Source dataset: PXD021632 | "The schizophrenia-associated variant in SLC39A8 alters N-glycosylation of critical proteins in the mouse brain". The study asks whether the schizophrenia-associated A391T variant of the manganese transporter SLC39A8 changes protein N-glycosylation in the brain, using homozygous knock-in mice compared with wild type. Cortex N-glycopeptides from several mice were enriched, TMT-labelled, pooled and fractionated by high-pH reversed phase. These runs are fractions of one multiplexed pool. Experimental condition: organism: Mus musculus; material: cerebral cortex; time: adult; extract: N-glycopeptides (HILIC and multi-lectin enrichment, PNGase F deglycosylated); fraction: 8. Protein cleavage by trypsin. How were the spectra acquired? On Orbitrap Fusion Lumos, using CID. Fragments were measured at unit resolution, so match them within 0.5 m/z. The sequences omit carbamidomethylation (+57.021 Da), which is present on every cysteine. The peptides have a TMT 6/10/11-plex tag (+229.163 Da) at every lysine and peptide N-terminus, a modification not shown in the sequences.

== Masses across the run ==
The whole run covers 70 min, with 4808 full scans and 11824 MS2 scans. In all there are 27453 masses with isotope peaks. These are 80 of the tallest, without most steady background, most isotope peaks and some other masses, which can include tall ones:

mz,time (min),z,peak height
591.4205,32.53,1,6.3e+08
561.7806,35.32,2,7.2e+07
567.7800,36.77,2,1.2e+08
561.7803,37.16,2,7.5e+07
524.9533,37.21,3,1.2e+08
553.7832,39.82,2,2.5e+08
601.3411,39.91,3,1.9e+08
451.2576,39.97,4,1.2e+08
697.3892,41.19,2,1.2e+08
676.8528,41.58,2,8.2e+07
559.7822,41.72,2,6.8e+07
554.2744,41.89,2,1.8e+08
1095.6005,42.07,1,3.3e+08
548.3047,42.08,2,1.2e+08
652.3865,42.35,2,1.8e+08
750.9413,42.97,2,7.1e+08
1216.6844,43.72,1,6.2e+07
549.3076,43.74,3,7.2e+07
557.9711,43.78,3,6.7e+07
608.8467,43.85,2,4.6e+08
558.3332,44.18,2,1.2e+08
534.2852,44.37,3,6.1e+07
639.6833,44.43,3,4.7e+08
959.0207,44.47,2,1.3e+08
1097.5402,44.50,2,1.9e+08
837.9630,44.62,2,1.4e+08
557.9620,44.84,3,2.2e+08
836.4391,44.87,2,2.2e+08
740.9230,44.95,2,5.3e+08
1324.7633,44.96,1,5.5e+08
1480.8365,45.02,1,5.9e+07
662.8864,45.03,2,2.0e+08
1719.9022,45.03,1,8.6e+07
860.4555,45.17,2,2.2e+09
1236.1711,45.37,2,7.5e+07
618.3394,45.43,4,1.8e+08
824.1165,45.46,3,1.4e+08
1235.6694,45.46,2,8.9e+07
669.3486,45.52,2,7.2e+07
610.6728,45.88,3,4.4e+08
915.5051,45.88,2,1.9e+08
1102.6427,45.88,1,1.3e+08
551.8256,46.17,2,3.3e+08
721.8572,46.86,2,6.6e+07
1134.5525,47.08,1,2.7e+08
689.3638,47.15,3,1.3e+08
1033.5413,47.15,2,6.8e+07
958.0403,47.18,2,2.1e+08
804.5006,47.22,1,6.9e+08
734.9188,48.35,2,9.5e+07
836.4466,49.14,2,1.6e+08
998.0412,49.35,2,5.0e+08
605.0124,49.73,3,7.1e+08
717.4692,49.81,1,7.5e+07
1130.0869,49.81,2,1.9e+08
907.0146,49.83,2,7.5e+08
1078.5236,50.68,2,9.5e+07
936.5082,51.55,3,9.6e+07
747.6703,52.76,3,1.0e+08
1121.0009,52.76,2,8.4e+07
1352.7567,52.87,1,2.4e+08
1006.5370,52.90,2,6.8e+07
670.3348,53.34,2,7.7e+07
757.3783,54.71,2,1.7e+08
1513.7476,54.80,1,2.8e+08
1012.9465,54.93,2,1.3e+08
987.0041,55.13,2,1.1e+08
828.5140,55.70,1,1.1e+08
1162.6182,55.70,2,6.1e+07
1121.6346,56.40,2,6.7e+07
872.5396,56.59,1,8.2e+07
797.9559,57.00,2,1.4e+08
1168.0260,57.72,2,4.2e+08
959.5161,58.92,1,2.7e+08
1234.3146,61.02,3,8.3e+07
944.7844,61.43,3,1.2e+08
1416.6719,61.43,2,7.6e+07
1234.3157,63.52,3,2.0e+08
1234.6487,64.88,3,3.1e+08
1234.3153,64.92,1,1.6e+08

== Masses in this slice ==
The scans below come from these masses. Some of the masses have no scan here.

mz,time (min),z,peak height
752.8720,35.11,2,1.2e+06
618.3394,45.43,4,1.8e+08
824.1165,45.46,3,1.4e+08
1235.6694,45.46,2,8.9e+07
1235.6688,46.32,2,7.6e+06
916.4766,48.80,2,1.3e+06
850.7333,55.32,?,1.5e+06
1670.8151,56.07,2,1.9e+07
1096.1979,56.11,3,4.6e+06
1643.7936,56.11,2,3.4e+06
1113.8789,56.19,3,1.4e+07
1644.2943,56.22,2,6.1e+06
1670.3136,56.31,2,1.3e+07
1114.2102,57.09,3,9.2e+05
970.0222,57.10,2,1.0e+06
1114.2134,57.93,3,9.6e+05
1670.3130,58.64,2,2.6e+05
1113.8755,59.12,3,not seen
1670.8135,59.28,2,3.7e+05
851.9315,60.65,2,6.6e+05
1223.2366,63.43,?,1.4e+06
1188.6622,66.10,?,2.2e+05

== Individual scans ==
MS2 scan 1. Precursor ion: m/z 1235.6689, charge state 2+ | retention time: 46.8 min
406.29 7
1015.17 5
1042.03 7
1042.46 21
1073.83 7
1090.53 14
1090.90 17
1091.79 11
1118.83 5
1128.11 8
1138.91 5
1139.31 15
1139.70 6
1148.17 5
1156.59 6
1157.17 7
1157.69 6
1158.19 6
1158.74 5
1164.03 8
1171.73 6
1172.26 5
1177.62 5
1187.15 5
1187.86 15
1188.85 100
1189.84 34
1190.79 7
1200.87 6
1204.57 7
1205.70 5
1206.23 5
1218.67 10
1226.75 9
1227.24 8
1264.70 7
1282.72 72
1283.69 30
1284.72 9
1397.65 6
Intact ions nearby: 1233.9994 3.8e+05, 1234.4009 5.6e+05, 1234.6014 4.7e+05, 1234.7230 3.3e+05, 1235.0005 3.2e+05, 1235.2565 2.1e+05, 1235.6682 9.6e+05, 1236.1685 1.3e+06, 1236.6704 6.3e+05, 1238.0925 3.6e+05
Ranked matches:
* KKEN[+0.9840]GVFEEISN[+0.9840]SSGR - 0.45
Matched peaks:
406.29 7 y4
1015.17 5 ?
1042.03 7 ?
1042.46 21 ?
1073.83 7 b3
1090.53 14 ?
1090.90 17 ?
1091.79 11 ?
1118.83 5 ?
1128.11 8 ?
1138.91 5 ?
1139.31 15 ?
1139.70 6 ?
1148.17 5 ?
1156.59 6 ?
1157.17 7 ?
1157.69 6 ?
1158.19 6 ?
1158.74 5 ?
1164.03 8 ?
1171.73 6 b4-NH3
1172.26 5 ?
1177.62 5 ?
1187.15 5 ?
1187.86 15 ?
1188.85 100 b4
1189.84 34 b4 isotope
1190.79 7 ?
1200.87 6 ?
1204.57 7 ?
1205.70 5 ?
1206.23 5 ?
1218.67 10 ?
1226.75 9 prec-H2O++
1227.24 8 ?
1264.70 7 y12-H2O
1282.72 72 y12
1283.69 30 y12 isotope
1284.72 9 ?
1397.65 6 y13

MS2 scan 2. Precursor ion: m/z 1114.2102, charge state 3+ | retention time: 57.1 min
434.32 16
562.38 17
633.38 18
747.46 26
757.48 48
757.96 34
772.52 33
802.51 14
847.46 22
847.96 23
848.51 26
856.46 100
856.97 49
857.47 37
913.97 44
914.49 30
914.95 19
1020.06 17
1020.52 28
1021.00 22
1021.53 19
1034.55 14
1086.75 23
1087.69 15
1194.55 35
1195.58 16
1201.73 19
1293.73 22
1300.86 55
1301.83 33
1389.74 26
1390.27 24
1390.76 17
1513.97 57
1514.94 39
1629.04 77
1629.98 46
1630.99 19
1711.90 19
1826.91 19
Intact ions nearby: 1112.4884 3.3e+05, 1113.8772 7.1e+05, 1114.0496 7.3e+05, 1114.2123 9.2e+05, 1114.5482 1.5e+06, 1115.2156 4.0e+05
Ranked matches:
* SQLTISNLDVNVDPGTYVCN[+0.9840]ATNAQGTTR selected as M+1 - 0.75
* SQLTISNLDVN[+0.9840]VDPGTYVCN[+0.9840]ATNAQGTTR - 0.05
Deamidation and a 13C precursor both add about 1 Da.
Matched peaks, assuming the first:
434.32 16 y4
562.38 17 y5
633.38 18 y6
747.46 26 y7
757.48 48 b12++
757.96 34 ?
772.52 33 b5
802.51 14 ?
847.46 22 y16-H2O++
847.96 23 ?
848.51 26 y8
856.46 100 y16++
856.97 49 ?
857.47 37 ?
913.97 44 y17++
914.49 30 ?
914.95 19 ?
1020.06 17 ?
1020.52 28 y19++
1021.00 22 ?
1021.53 19 ?
1034.55 14 y10
1086.75 23 b8
1087.69 15 b8 isotope
1194.55 35 y11
1195.58 16 y11 isotope
1201.73 19 b9
1293.73 22 y12
1300.86 55 b10
1301.83 33 b10 isotope
1389.74 26 b24++
1390.27 24 ?
1390.76 17 ?
1513.97 57 b12
1514.94 39 b12 isotope
1629.04 77 b13
1629.98 46 b13 isotope
1630.99 19 ?
1711.90 19 y16
1826.91 19 y17

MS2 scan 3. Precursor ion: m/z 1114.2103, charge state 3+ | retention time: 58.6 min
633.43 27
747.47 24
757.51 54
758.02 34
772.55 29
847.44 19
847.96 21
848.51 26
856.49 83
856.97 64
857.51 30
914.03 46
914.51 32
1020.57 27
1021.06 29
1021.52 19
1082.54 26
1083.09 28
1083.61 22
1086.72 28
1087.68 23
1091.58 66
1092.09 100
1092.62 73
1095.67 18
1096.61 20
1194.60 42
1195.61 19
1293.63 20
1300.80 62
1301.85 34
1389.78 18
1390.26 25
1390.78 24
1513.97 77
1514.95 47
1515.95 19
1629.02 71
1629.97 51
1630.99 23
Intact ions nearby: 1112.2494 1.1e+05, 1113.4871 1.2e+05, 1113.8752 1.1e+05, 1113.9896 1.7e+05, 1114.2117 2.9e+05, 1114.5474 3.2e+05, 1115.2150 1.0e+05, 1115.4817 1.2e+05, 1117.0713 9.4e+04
Ranked matches:
* SQLTISNLDVNVDPGTYVCN[+0.9840]ATNAQGTTR selected as M+1 - 0.65
* SQLTISN[+0.9840]LDVNVDPGTYVCN[+0.9840]ATNAQGTTR - 0.10
* SQLTISNLDVN[+0.9840]VDPGTYVCN[+0.9840]ATNAQGTTR - 0.10
Matched peaks, assuming the first:
633.43 27 y6
747.47 24 y7
757.51 54 b12++
758.02 34 ?
772.55 29 b5
847.44 19 y16-H2O++
847.96 21 ?
848.51 26 y8
856.49 83 y16++
856.97 64 ?
857.51 30 ?
914.03 46 y17++
914.51 32 ?
1020.57 27 y19++
1021.06 29 ?
1021.52 19 ?
1082.54 26 ?
1083.09 28 ?
1083.61 22 ?
1086.72 28 b8
1087.68 23 b8 isotope
1091.58 66 ?
1092.09 100 ?
1092.62 73 ?
1095.67 18 ?
1096.61 20 ?
1194.60 42 y11
1195.61 19 y11 isotope
1293.63 20 y12
1300.80 62 b10
1301.85 34 b10 isotope
1389.78 18 b24++
1390.26 25 ?
1390.78 24 ?
1513.97 77 b12
1514.95 47 b12 isotope
1515.95 19 ?
1629.02 71 b13
1629.97 51 b13 isotope
1630.99 23 ?

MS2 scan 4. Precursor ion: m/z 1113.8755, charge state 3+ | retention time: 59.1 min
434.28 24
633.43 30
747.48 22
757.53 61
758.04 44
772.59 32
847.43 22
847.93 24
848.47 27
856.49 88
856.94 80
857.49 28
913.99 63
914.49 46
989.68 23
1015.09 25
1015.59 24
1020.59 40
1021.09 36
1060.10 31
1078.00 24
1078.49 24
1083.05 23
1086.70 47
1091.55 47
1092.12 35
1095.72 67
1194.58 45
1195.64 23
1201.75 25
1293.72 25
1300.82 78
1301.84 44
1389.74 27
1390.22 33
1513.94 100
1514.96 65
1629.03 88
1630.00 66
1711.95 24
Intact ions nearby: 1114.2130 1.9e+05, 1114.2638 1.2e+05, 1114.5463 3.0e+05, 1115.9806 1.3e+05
Ranked matches:
* SQLTISNLDVNVDPGTYVCN[+0.9840]ATNAQGTTR - 0.85
Matched peaks:
434.28 24 y4
633.43 30 y6
747.48 22 y7
757.53 61 b12++
758.04 44 ?
772.59 32 b5
847.43 22 y16-H2O++
847.93 24 ?
848.47 27 y8
856.49 88 y16++
856.94 80 ?
857.49 28 ?
913.99 63 y17++
914.49 46 ?
989.68 23 ?
1015.09 25 b17-H2O++
1015.59 24 ?
1020.59 40 y19++
1021.09 36 ?
1060.10 31 ?
1078.00 24 ?
1078.49 24 ?
1083.05 23 ?
1086.70 47 b8
1091.55 47 ?
1092.12 35 ?
1095.72 67 ?
1194.58 45 y11
1195.64 23 y11 isotope
1201.75 25 b9
1293.72 25 y12
1300.82 78 b10
1301.84 44 b10 isotope
1389.74 27 b24++
1390.22 33 ?
1513.94 100 b12
1514.96 65 b12 isotope
1629.03 88 b13
1630.00 66 b13 isotope
1711.95 24 y16

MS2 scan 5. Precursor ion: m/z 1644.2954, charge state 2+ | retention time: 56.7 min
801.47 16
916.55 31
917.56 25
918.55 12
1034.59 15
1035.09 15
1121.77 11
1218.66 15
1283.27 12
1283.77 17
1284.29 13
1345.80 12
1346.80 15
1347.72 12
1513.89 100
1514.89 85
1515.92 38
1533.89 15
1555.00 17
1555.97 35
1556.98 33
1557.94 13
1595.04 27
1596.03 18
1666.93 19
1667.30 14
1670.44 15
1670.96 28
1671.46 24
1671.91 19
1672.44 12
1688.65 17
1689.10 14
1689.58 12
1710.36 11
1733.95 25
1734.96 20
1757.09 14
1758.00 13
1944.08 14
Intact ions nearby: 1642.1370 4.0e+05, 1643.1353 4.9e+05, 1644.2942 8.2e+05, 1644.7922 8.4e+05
Ranked matches:
* VDQNDN[+0.9840]TSLQWSNPAQQTLYFDDK selected as M+1 - 0.30
* VDQNDN[+0.9840]TSLQWSN[+0.9840]PAQQTLYFDDK - 0.10
* VDQNDNTSLQWSNPAQQ[+0.9840]TLYFDDK selected as M+1 - 0.05
Matched peaks, assuming the first:
801.47 16 b5
916.55 31 y5 or b6
917.56 25 ?
918.55 12 ?
1034.59 15 ?
1035.09 15 ?
1121.77 11 ?
1218.66 15 ?
1283.27 12 ?
1283.77 17 ?
1284.29 13 ?
1345.80 12 b10
1346.80 15 ?
1347.72 12 ?
1513.89 100 b11-H2O
1514.89 85 b11-H2O isotope
1515.92 38 ?
1533.89 15 ?
1555.00 17 y11
1555.97 35 ?
1556.98 33 ?
1557.94 13 ?
1595.04 27 ?
1596.03 18 ?
1666.93 19 ?
1667.30 14 ?
1670.44 15 ?
1670.96 28 ?
1671.46 24 ?
1671.91 19 ?
1672.44 12 ?
1688.65 17 ?
1689.10 14 ?
1689.58 12 ?
1710.36 11 ?
1733.95 25 ?
1734.96 20 ?
1757.09 14 ?
1758.00 13 ?
1944.08 14 ?

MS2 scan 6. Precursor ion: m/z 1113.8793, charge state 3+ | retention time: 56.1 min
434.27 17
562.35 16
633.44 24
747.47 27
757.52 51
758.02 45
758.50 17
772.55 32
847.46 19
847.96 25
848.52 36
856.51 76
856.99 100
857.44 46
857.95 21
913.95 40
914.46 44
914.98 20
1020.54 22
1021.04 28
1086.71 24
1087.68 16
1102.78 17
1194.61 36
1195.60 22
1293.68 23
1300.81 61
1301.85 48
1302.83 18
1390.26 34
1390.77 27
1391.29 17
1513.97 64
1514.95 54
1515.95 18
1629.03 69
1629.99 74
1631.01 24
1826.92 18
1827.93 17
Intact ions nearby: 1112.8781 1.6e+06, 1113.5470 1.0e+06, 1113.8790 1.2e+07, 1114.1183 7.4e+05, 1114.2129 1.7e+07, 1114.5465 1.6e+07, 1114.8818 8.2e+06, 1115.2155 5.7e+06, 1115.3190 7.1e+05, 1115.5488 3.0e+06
The same precursor as scan 4, but 3 min earlier. Shared peaks include that scan's y6, y7, y8, y11, y12, y16++, y17++ and y19++.
Ranked matches:
* SQLTISNLDVNVDPGTYVCN[+0.9840]ATNAQGTTR - 0.85
Matched peaks:
434.27 17 y4
562.35 16 y5
633.44 24 y6
747.47 27 y7
757.52 51 b12++
758.02 45 ?
758.50 17 ?
772.55 32 b5
847.46 19 y16-H2O++
847.96 25 ?
848.52 36 y8
856.51 76 y16++
856.99 100 ?
857.44 46 ?
857.95 21 ?
913.95 40 y17++
914.46 44 ?
914.98 20 ?
1020.54 22 y19++
1021.04 28 ?
1086.71 24 b8
1087.68 16 b8 isotope
1102.78 17 ?
1194.61 36 y11
1195.60 22 y11 isotope
1293.68 23 y12
1300.81 61 b10
1301.85 48 b10 isotope
1302.83 18 ?
1390.26 34 ?
1390.77 27 ?
1391.29 17 ?
1513.97 64 b12
1514.95 54 b12 isotope
1515.95 18 ?
1629.03 69 b13
1629.99 74 b13 isotope
1631.01 24 ?
1826.92 18 y17
1827.93 17 y17 isotope

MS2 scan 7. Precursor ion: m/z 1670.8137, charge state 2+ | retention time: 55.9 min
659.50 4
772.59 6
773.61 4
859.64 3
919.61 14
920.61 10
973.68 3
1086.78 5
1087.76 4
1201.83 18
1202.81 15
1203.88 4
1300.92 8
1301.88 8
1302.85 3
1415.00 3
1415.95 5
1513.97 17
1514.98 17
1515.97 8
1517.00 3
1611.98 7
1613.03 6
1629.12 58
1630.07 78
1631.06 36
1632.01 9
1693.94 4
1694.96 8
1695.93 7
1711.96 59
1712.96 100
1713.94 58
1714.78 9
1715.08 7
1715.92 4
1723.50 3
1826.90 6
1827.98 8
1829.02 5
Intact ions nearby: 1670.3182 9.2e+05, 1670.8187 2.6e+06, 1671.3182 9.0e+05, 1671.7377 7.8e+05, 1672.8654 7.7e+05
Ranked matches:
* SQLTISNLDVNVDPGTYVCN[+0.9840]ATNAQGTTR selected as M+1 - 0.60
* SQLTISNLDVNVDPGTYVCNATN[+0.9840]AQGTTR selected as M+1 - 0.20
Matched peaks, assuming the first:
659.50 4 b4
772.59 6 b5
773.61 4 b5 isotope
859.64 3 b6
919.61 14 y9
920.61 10 y9 isotope
973.68 3 b7
1086.78 5 b8
1087.76 4 b8 isotope
1201.83 18 b9
1202.81 15 b9 isotope
1203.88 4 ?
1300.92 8 b10
1301.88 8 b10 isotope
1302.85 3 ?
1415.00 3 b11
1415.95 5 ?
1513.97 17 b12
1514.98 17 b12 isotope
1515.97 8 ?
1517.00 3 ?
1611.98 7 b13-NH3
1613.03 6 b13-NH3 isotope
1629.12 58 b13
1630.07 78 ?
1631.06 36 ?
1632.01 9 ?
1693.94 4 y16-H2O
1694.96 8 y16-NH3
1695.93 7 y16-NH3 isotope
1711.96 59 y16
1712.96 100 ?
1713.94 58 ?
1714.78 9 ?
1715.08 7 ?
1715.92 4 ?
1723.50 3 ?
1826.90 6 y17
1827.98 8 y17 isotope
1829.02 5 ?

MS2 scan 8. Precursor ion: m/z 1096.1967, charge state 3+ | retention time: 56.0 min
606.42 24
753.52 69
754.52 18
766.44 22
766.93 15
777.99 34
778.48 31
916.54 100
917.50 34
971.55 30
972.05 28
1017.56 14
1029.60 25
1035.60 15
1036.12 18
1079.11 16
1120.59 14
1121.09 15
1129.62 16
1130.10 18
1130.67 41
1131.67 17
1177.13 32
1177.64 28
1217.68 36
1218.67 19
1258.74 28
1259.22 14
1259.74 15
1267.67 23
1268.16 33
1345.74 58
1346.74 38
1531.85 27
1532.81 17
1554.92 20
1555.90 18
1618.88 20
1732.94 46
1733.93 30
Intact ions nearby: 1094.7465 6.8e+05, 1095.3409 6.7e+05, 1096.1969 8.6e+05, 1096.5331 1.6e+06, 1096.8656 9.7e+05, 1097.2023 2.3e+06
Ranked matches:
* VDQN[+0.9840]DNTSLQWSNPAQQTLYFDDK - 0.40
* VDQNDN[+0.9840]TSLQWSNPAQQTLYFDDK - 0.40
* VDQ[+0.9840]NDNTSLQWSNPAQQTLYFDDK - 0.05
Same sequence; the site is what is uncertain.
Matched peaks, assuming the first:
606.42 24 y3
753.52 69 y4
754.52 18 y4 isotope
766.44 22 b11++
766.93 15 ?
777.99 34 y11++
778.48 31 ?
916.54 100 y5 or b6
917.50 34 ?
971.55 30 y14++
972.05 28 ?
1017.56 14 b7
1029.60 25 y6
1035.60 15 y15++
1036.12 18 ?
1079.11 16 b17++
1120.59 14 b18-H2O++
1121.09 15 ?
1129.62 16 b18++
1130.10 18 ?
1130.67 41 y7
1131.67 17 y7 isotope
1177.13 32 b19-H2O++ or y18-H2O++
1177.64 28 ?
1217.68 36 b9
1218.67 19 b9 isotope
1258.74 28 y8
1259.22 14 ?
1259.74 15 ?
1267.67 23 b20++
1268.16 33 ?
1345.74 58 b10
1346.74 38 b10 isotope
1531.85 27 b11
1532.81 17 b11 isotope
1554.92 20 y11
1555.90 18 y11 isotope
1618.88 20 b12
1732.94 46 b13
1733.93 30 b13 isotope

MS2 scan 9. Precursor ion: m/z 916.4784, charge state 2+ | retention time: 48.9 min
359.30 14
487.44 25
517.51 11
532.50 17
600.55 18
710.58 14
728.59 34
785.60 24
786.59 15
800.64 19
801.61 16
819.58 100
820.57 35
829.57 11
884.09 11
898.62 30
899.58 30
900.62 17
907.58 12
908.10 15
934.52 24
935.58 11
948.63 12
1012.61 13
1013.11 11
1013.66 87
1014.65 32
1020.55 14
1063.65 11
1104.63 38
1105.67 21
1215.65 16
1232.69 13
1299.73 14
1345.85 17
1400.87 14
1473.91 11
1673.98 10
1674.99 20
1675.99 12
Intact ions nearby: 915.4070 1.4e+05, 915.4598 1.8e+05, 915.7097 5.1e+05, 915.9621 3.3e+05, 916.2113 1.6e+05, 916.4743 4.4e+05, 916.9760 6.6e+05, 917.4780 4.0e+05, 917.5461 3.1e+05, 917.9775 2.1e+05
Ranked matches:
* EQLQGIN[+0.9840]ASSAAWAR - 0.98
Matched peaks:
359.30 14 b1
487.44 25 b2
517.51 11 ?
532.50 17 ?
600.55 18 b3
710.58 14 b4-H2O
728.59 34 b4
785.60 24 b5
786.59 15 b5 isotope
800.64 19 ?
801.61 16 ?
819.58 100 y8
820.57 35 y8 isotope
829.57 11 ?
884.09 11 ?
898.62 30 b6
899.58 30 ?
900.62 17 ?
907.58 12 prec-H2O++
908.10 15 ?
934.52 24 y9
935.58 11 y9 isotope
948.63 12 ?
1012.61 13 ?
1013.11 11 ?
1013.66 87 b7
1014.65 32 b7 isotope
1020.55 14 ?
1063.65 11 ?
1104.63 38 y11
1105.67 21 y11 isotope
1215.65 16 y12-NH3
1232.69 13 y12
1299.73 14 ?
1345.85 17 y13
1400.87 14 b12
1473.91 11 y14
1673.98 10 ?
1674.99 20 ?
1675.99 12 ?

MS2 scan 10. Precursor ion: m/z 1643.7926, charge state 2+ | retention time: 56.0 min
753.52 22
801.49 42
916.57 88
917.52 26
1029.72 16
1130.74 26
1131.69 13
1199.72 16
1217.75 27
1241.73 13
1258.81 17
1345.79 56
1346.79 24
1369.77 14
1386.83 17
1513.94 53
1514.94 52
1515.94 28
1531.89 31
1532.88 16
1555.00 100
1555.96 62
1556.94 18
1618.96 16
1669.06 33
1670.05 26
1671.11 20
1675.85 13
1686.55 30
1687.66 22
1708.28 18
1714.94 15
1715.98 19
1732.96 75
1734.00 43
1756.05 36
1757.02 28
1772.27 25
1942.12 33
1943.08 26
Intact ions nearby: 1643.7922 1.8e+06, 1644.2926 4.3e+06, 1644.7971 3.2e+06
Ranked matches:
* VDQNDN[+0.9840]TSLQWSNPAQQTLYFDDK - 0.65
* VDQN[+0.9840]DNTSLQWSNPAQQTLYFDDK - 0.15
Same sequence; the site is what is uncertain.
Matched peaks, assuming the first:
753.52 22 y4
801.49 42 b5
916.57 88 y5 or b6
917.52 26 ?
1029.72 16 y6
1130.74 26 y7
1131.69 13 y7 isotope
1199.72 16 b9-H2O
1217.75 27 b9
1241.73 13 y8-NH3
1258.81 17 y8
1345.79 56 b10
1346.79 24 b10 isotope
1369.77 14 y9-NH3
1386.83 17 y9
1513.94 53 b11-H2O
1514.94 52 b11-H2O isotope
1515.94 28 ?
1531.89 31 b11
1532.88 16 b11 isotope
1555.00 100 y11
1555.96 62 y11 isotope
1556.94 18 ?
1618.96 16 b12
1669.06 33 y12
1670.05 26 y12 isotope
1671.11 20 ?
1675.85 13 ?
1686.55 30 ?
1687.66 22 ?
1708.28 18 ?
1714.94 15 b13-H2O
1715.98 19 b13-NH3
1732.96 75 b13
1734.00 43 b13 isotope
1756.05 36 y13
1757.02 28 y13 isotope
1772.27 25 ?
1942.12 33 y14
1943.08 26 y14 isotope

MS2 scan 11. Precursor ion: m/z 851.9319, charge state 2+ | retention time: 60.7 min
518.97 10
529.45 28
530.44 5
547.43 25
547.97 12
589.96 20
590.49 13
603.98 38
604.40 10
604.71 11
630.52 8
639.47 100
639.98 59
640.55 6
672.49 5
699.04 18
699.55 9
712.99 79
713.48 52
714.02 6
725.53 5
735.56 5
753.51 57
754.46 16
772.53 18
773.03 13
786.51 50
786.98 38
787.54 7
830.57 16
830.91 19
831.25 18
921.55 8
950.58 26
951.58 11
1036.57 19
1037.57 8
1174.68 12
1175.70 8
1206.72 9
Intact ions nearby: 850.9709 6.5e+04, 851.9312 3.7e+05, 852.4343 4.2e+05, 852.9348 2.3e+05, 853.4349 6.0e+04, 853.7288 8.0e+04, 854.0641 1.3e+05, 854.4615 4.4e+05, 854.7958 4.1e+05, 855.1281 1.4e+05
Ranked matches:
* SPDSHPADGIAFFI - 0.99
Matched peaks:
518.97 10 b8++
529.45 28 b3
530.44 5 b3 isotope
547.43 25 b9++
547.97 12 ?
589.96 20 ?
590.49 13 ?
603.98 38 b10++
604.40 10 ?
604.71 11 ?
630.52 8 b11-H2O++
639.47 100 b11++
639.98 59 ?
640.55 6 ?
672.49 5 ?
699.04 18 ?
699.55 9 ?
712.99 79 b12++
713.48 52 ?
714.02 6 ?
725.53 5 a5
735.56 5 b5-H2O
753.51 57 b5
754.46 16 b5 isotope
772.53 18 ?
773.03 13 ?
786.51 50 b13++
786.98 38 ?
787.54 7 ?
830.57 16 ?
830.91 19 ?
831.25 18 ?
921.55 8 b7
950.58 26 y9
951.58 11 y9 isotope
1036.57 19 b8
1037.57 8 b8 isotope
1174.68 12 y11
1175.70 8 y11 isotope
1206.72 9 b10

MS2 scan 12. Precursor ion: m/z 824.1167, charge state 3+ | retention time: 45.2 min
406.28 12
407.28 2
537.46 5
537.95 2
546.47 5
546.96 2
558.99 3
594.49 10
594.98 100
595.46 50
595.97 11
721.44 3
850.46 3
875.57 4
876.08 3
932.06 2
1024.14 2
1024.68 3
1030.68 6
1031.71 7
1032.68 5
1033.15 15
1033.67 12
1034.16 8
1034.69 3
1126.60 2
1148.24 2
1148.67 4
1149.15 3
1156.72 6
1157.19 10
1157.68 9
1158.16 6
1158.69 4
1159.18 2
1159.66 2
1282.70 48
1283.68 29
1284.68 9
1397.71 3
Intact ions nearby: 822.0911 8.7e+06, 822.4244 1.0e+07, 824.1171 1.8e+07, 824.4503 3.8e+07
Ranked matches:
* KKEN[+0.9840]GVFEEISN[+0.9840]SSGR - 0.95
Matched peaks:
406.28 12 y4
407.28 2 y4 isotope
537.46 5 b3++
537.95 2 ?
546.47 5 ?
546.96 2 ?
558.99 3 ?
594.49 10 ?
594.98 100 b4++
595.46 50 ?
595.97 11 ?
721.44 3 y7
850.46 3 y8
875.57 4 b9++
876.08 3 ?
932.06 2 b10++
1024.14 2 b12-H2O++
1024.68 3 ?
1030.68 6 ?
1031.71 7 ?
1032.68 5 ?
1033.15 15 b12++
1033.67 12 ?
1034.16 8 ?
1034.69 3 ?
1126.60 2 y10
1148.24 2 ?
1148.67 4 b15++
1149.15 3 ?
1156.72 6 ?
1157.19 10 ?
1157.68 9 ?
1158.16 6 ?
1158.69 4 ?
1159.18 2 ?
1159.66 2 ?
1282.70 48 y12
1283.68 29 y12 isotope
1284.68 9 ?
1397.71 3 y13

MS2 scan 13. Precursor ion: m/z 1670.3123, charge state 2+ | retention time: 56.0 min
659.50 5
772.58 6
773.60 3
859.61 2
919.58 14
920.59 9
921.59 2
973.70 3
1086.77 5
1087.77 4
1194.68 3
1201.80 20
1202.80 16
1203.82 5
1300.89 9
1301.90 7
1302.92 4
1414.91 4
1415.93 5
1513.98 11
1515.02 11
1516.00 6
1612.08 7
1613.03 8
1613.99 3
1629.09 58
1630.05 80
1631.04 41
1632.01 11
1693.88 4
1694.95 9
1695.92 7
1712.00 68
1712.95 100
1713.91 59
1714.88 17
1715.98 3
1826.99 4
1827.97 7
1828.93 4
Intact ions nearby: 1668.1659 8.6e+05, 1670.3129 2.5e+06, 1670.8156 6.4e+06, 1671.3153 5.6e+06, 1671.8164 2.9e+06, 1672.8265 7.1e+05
The same neutral mass as scan 4, in a different charge state, but 3 min earlier. The peaks in common include that scan's b5, b8, b9, b10, b12, b13, y11 and y16.
Ranked matches:
* SQLTISNLDVNVDPGTYVCN[+0.9840]ATNAQGTTR - 0.65
* SQLTISNLDVNVDPGTYVCNATN[+0.9840]AQGTTR - 0.20
Same sequence; the site is what is uncertain.
Matched peaks, assuming the first:
659.50 5 b4
772.58 6 b5
773.60 3 b5 isotope
859.61 2 b6
919.58 14 y9
920.59 9 y9 isotope
921.59 2 ?
973.70 3 b7
1086.77 5 b8
1087.77 4 b8 isotope
1194.68 3 y11
1201.80 20 b9
1202.80 16 b9 isotope
1203.82 5 ?
1300.89 9 b10
1301.90 7 b10 isotope
1302.92 4 ?
1414.91 4 b11
1415.93 5 ?
1513.98 11 b12
1515.02 11 b12 isotope
1516.00 6 ?
1612.08 7 b13-NH3
1613.03 8 b13-NH3 isotope
1613.99 3 ?
1629.09 58 b13
1630.05 80 ?
1631.04 41 ?
1632.01 11 ?
1693.88 4 y16-H2O
1694.95 9 y16-NH3
1695.92 7 y16-NH3 isotope
1712.00 68 y16
1712.95 100 ?
1713.91 59 ?
1714.88 17 ?
1715.98 3 ?
1826.99 4 y17
1827.97 7 ?
1828.93 4 ?

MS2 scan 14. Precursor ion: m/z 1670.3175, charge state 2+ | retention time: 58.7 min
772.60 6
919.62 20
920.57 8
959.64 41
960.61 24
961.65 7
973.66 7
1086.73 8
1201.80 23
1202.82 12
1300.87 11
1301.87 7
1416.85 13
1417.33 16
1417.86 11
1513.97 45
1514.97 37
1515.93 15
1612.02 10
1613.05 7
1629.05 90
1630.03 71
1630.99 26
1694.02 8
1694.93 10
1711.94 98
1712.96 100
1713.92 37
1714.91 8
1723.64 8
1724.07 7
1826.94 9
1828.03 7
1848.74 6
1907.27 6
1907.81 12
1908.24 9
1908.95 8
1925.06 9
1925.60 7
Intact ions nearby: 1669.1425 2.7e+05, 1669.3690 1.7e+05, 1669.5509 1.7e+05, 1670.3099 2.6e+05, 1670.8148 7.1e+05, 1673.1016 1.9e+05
The same neutral mass as scan 6, in a different charge state, but 3 min later. Recurring here: that scan's b5, b8, b10, b12, b13 and y17.
Ranked matches:
* SQLTISNLDVNVDPGTYVCN[+0.9840]ATNAQGTTR - 0.65
* SQLTISNLDVNVDPGTYVCNATN[+0.9840]AQGTTR - 0.15
Same sequence; the site is what is uncertain.
Matched peaks, assuming the first:
772.60 6 b5
919.62 20 y9
920.57 8 y9 isotope
959.64 41 ?
960.61 24 ?
961.65 7 ?
973.66 7 b7
1086.73 8 b8
1201.80 23 b9
1202.82 12 b9 isotope
1300.87 11 b10
1301.87 7 b10 isotope
1416.85 13 ?
1417.33 16 ?
1417.86 11 ?
1513.97 45 b12
1514.97 37 b12 isotope
1515.93 15 ?
1612.02 10 b13-NH3
1613.05 7 b13-NH3 isotope
1629.05 90 b13
1630.03 71 b13 isotope
1630.99 26 ?
1694.02 8 y16-H2O
1694.93 10 y16-NH3
1711.94 98 y16
1712.96 100 y16 isotope
1713.92 37 ?
1714.91 8 ?
1723.64 8 ?
1724.07 7 ?
1826.94 9 y17
1828.03 7 y17 isotope
1848.74 6 ?
1907.27 6 ?
1907.81 12 ?
1908.24 9 ?
1908.95 8 ?
1925.06 9 ?
1925.60 7 ?

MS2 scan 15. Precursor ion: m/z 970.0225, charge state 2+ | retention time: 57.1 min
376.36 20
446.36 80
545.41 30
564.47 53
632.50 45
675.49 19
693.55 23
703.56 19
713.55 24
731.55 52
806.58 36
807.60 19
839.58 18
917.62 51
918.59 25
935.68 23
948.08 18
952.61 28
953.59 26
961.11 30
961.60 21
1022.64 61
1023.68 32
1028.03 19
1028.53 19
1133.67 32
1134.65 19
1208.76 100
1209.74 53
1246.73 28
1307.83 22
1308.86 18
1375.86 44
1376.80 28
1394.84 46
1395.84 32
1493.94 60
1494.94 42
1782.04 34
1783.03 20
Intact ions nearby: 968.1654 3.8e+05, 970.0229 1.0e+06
Ranked matches:
* TN[+0.9840]VSVWSELESTK - 0.95
Matched peaks:
376.36 20 y1
446.36 80 b2
545.41 30 b3
564.47 53 y3
632.50 45 b4
675.49 19 y4-H2O
693.55 23 y4
703.56 19 a5
713.55 24 b5-H2O
731.55 52 b5
806.58 36 y5
807.60 19 y5 isotope
839.58 18 ?
917.62 51 b6
918.59 25 ?
935.68 23 y6
948.08 18 ?
952.61 28 ?
953.59 26 ?
961.11 30 prec-H2O++
961.60 21 ?
1022.64 61 y7
1023.68 32 y7 isotope
1028.03 19 ?
1028.53 19 ?
1133.67 32 b8
1134.65 19 b8 isotope
1208.76 100 y8
1209.74 53 y8 isotope
1246.73 28 b9
1307.83 22 y9
1308.86 18 y9 isotope
1375.86 44 b10
1376.80 28 ?
1394.84 46 y10
1395.84 32 y10 isotope
1493.94 60 y11
1494.94 42 y11 isotope
1782.04 34 ?
1783.03 20 ?

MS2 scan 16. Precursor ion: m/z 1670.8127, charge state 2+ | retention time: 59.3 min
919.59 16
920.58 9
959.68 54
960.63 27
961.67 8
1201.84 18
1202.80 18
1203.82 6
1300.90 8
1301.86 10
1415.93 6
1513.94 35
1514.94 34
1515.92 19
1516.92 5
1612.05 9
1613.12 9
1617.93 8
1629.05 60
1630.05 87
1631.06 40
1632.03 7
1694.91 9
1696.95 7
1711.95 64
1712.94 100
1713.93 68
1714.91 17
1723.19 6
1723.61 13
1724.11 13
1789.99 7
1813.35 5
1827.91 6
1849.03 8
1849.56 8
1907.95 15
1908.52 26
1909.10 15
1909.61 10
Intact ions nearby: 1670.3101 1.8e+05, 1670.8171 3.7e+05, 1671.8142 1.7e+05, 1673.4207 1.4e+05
Ranked matches:
* SQLTISNLDVNVDPGTYVCN[+0.9840]ATNAQGTTR selected as M+1 - 0.25
* SQLTISNLDVN[+0.9840]VDPGTYVCN[+0.9840]ATNAQGTTR - 0.10
* SQLTISN[+0.9840]LDVNVDPGTYVCN[+0.9840]ATNAQGTTR - 0.05
* SQLTISNLDVNVDPGTYVCNATN[+0.9840]AQGTTR selected as M+1 - 0.05
Matched peaks, assuming the first:
919.59 16 y9
920.58 9 y9 isotope
959.68 54 ?
960.63 27 ?
961.67 8 ?
1201.84 18 b9
1202.80 18 ?
1203.82 6 ?
1300.90 8 b10
1301.86 10 ?
1415.93 6 ?
1513.94 35 b12
1514.94 34 b12 isotope
1515.92 19 ?
1516.92 5 ?
1612.05 9 b13-NH3
1613.12 9 b13-NH3 isotope
1617.93 8 ?
1629.05 60 b13
1630.05 87 ?
1631.06 40 ?
1632.03 7 ?
1694.91 9 y16-NH3
1696.95 7 ?
1711.95 64 y16
1712.94 100 ?
1713.93 68 ?
1714.91 17 ?
1723.19 6 ?
1723.61 13 ?
1724.11 13 ?
1789.99 7 ?
1813.35 5 ?
1827.91 6 ?
1849.03 8 ?
1849.56 8 ?
1907.95 15 y18-H2O
1908.52 26 ?
1909.10 15 ?
1909.61 10 ?

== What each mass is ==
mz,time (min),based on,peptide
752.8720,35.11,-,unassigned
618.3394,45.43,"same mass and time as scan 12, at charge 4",KKEN[+0.9840]GVFEEISN[+0.9840]SSGR
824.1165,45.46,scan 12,KKEN[+0.9840]GVFEEISN[+0.9840]SSGR
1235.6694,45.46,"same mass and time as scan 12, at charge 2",KKEN[+0.9840]GVFEEISN[+0.9840]SSGR
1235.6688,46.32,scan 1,KKEN[+0.9840]GVFEEISN[+0.9840]SSGR (only a guess)
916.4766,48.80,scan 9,EQLQGIN[+0.9840]ASSAAWAR
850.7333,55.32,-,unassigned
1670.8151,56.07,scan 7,SQLTISNLDVNVDPGTYVCN[+0.9840]ATNAQGTTR selected as M+1 (uncertain)
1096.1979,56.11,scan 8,VDQN[+0.9840]DNTSLQWSNPAQQTLYFDDK (site uncertain)
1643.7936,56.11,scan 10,VDQNDN[+0.9840]TSLQWSNPAQQTLYFDDK (site uncertain)
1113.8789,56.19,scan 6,SQLTISNLDVNVDPGTYVCN[+0.9840]ATNAQGTTR
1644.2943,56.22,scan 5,VDQNDN[+0.9840]TSLQWSNPAQQTLYFDDK selected as M+1 (only a guess)
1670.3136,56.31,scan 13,SQLTISNLDVNVDPGTYVCN[+0.9840]ATNAQGTTR (uncertain)
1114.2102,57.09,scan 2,SQLTISNLDVNVDPGTYVCN[+0.9840]ATNAQGTTR selected as M+1 (uncertain)
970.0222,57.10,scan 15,TN[+0.9840]VSVWSELESTK
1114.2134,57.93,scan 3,SQLTISNLDVNVDPGTYVCN[+0.9840]ATNAQGTTR selected as M+1 (modification uncertain)
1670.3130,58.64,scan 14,SQLTISNLDVNVDPGTYVCN[+0.9840]ATNAQGTTR (uncertain)
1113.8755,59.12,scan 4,SQLTISNLDVNVDPGTYVCN[+0.9840]ATNAQGTTR
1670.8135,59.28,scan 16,SQLTISNLDVNVDPGTYVCN[+0.9840]ATNAQGTTR selected as M+1 (only a guess)
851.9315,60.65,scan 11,SPDSHPADGIAFFI
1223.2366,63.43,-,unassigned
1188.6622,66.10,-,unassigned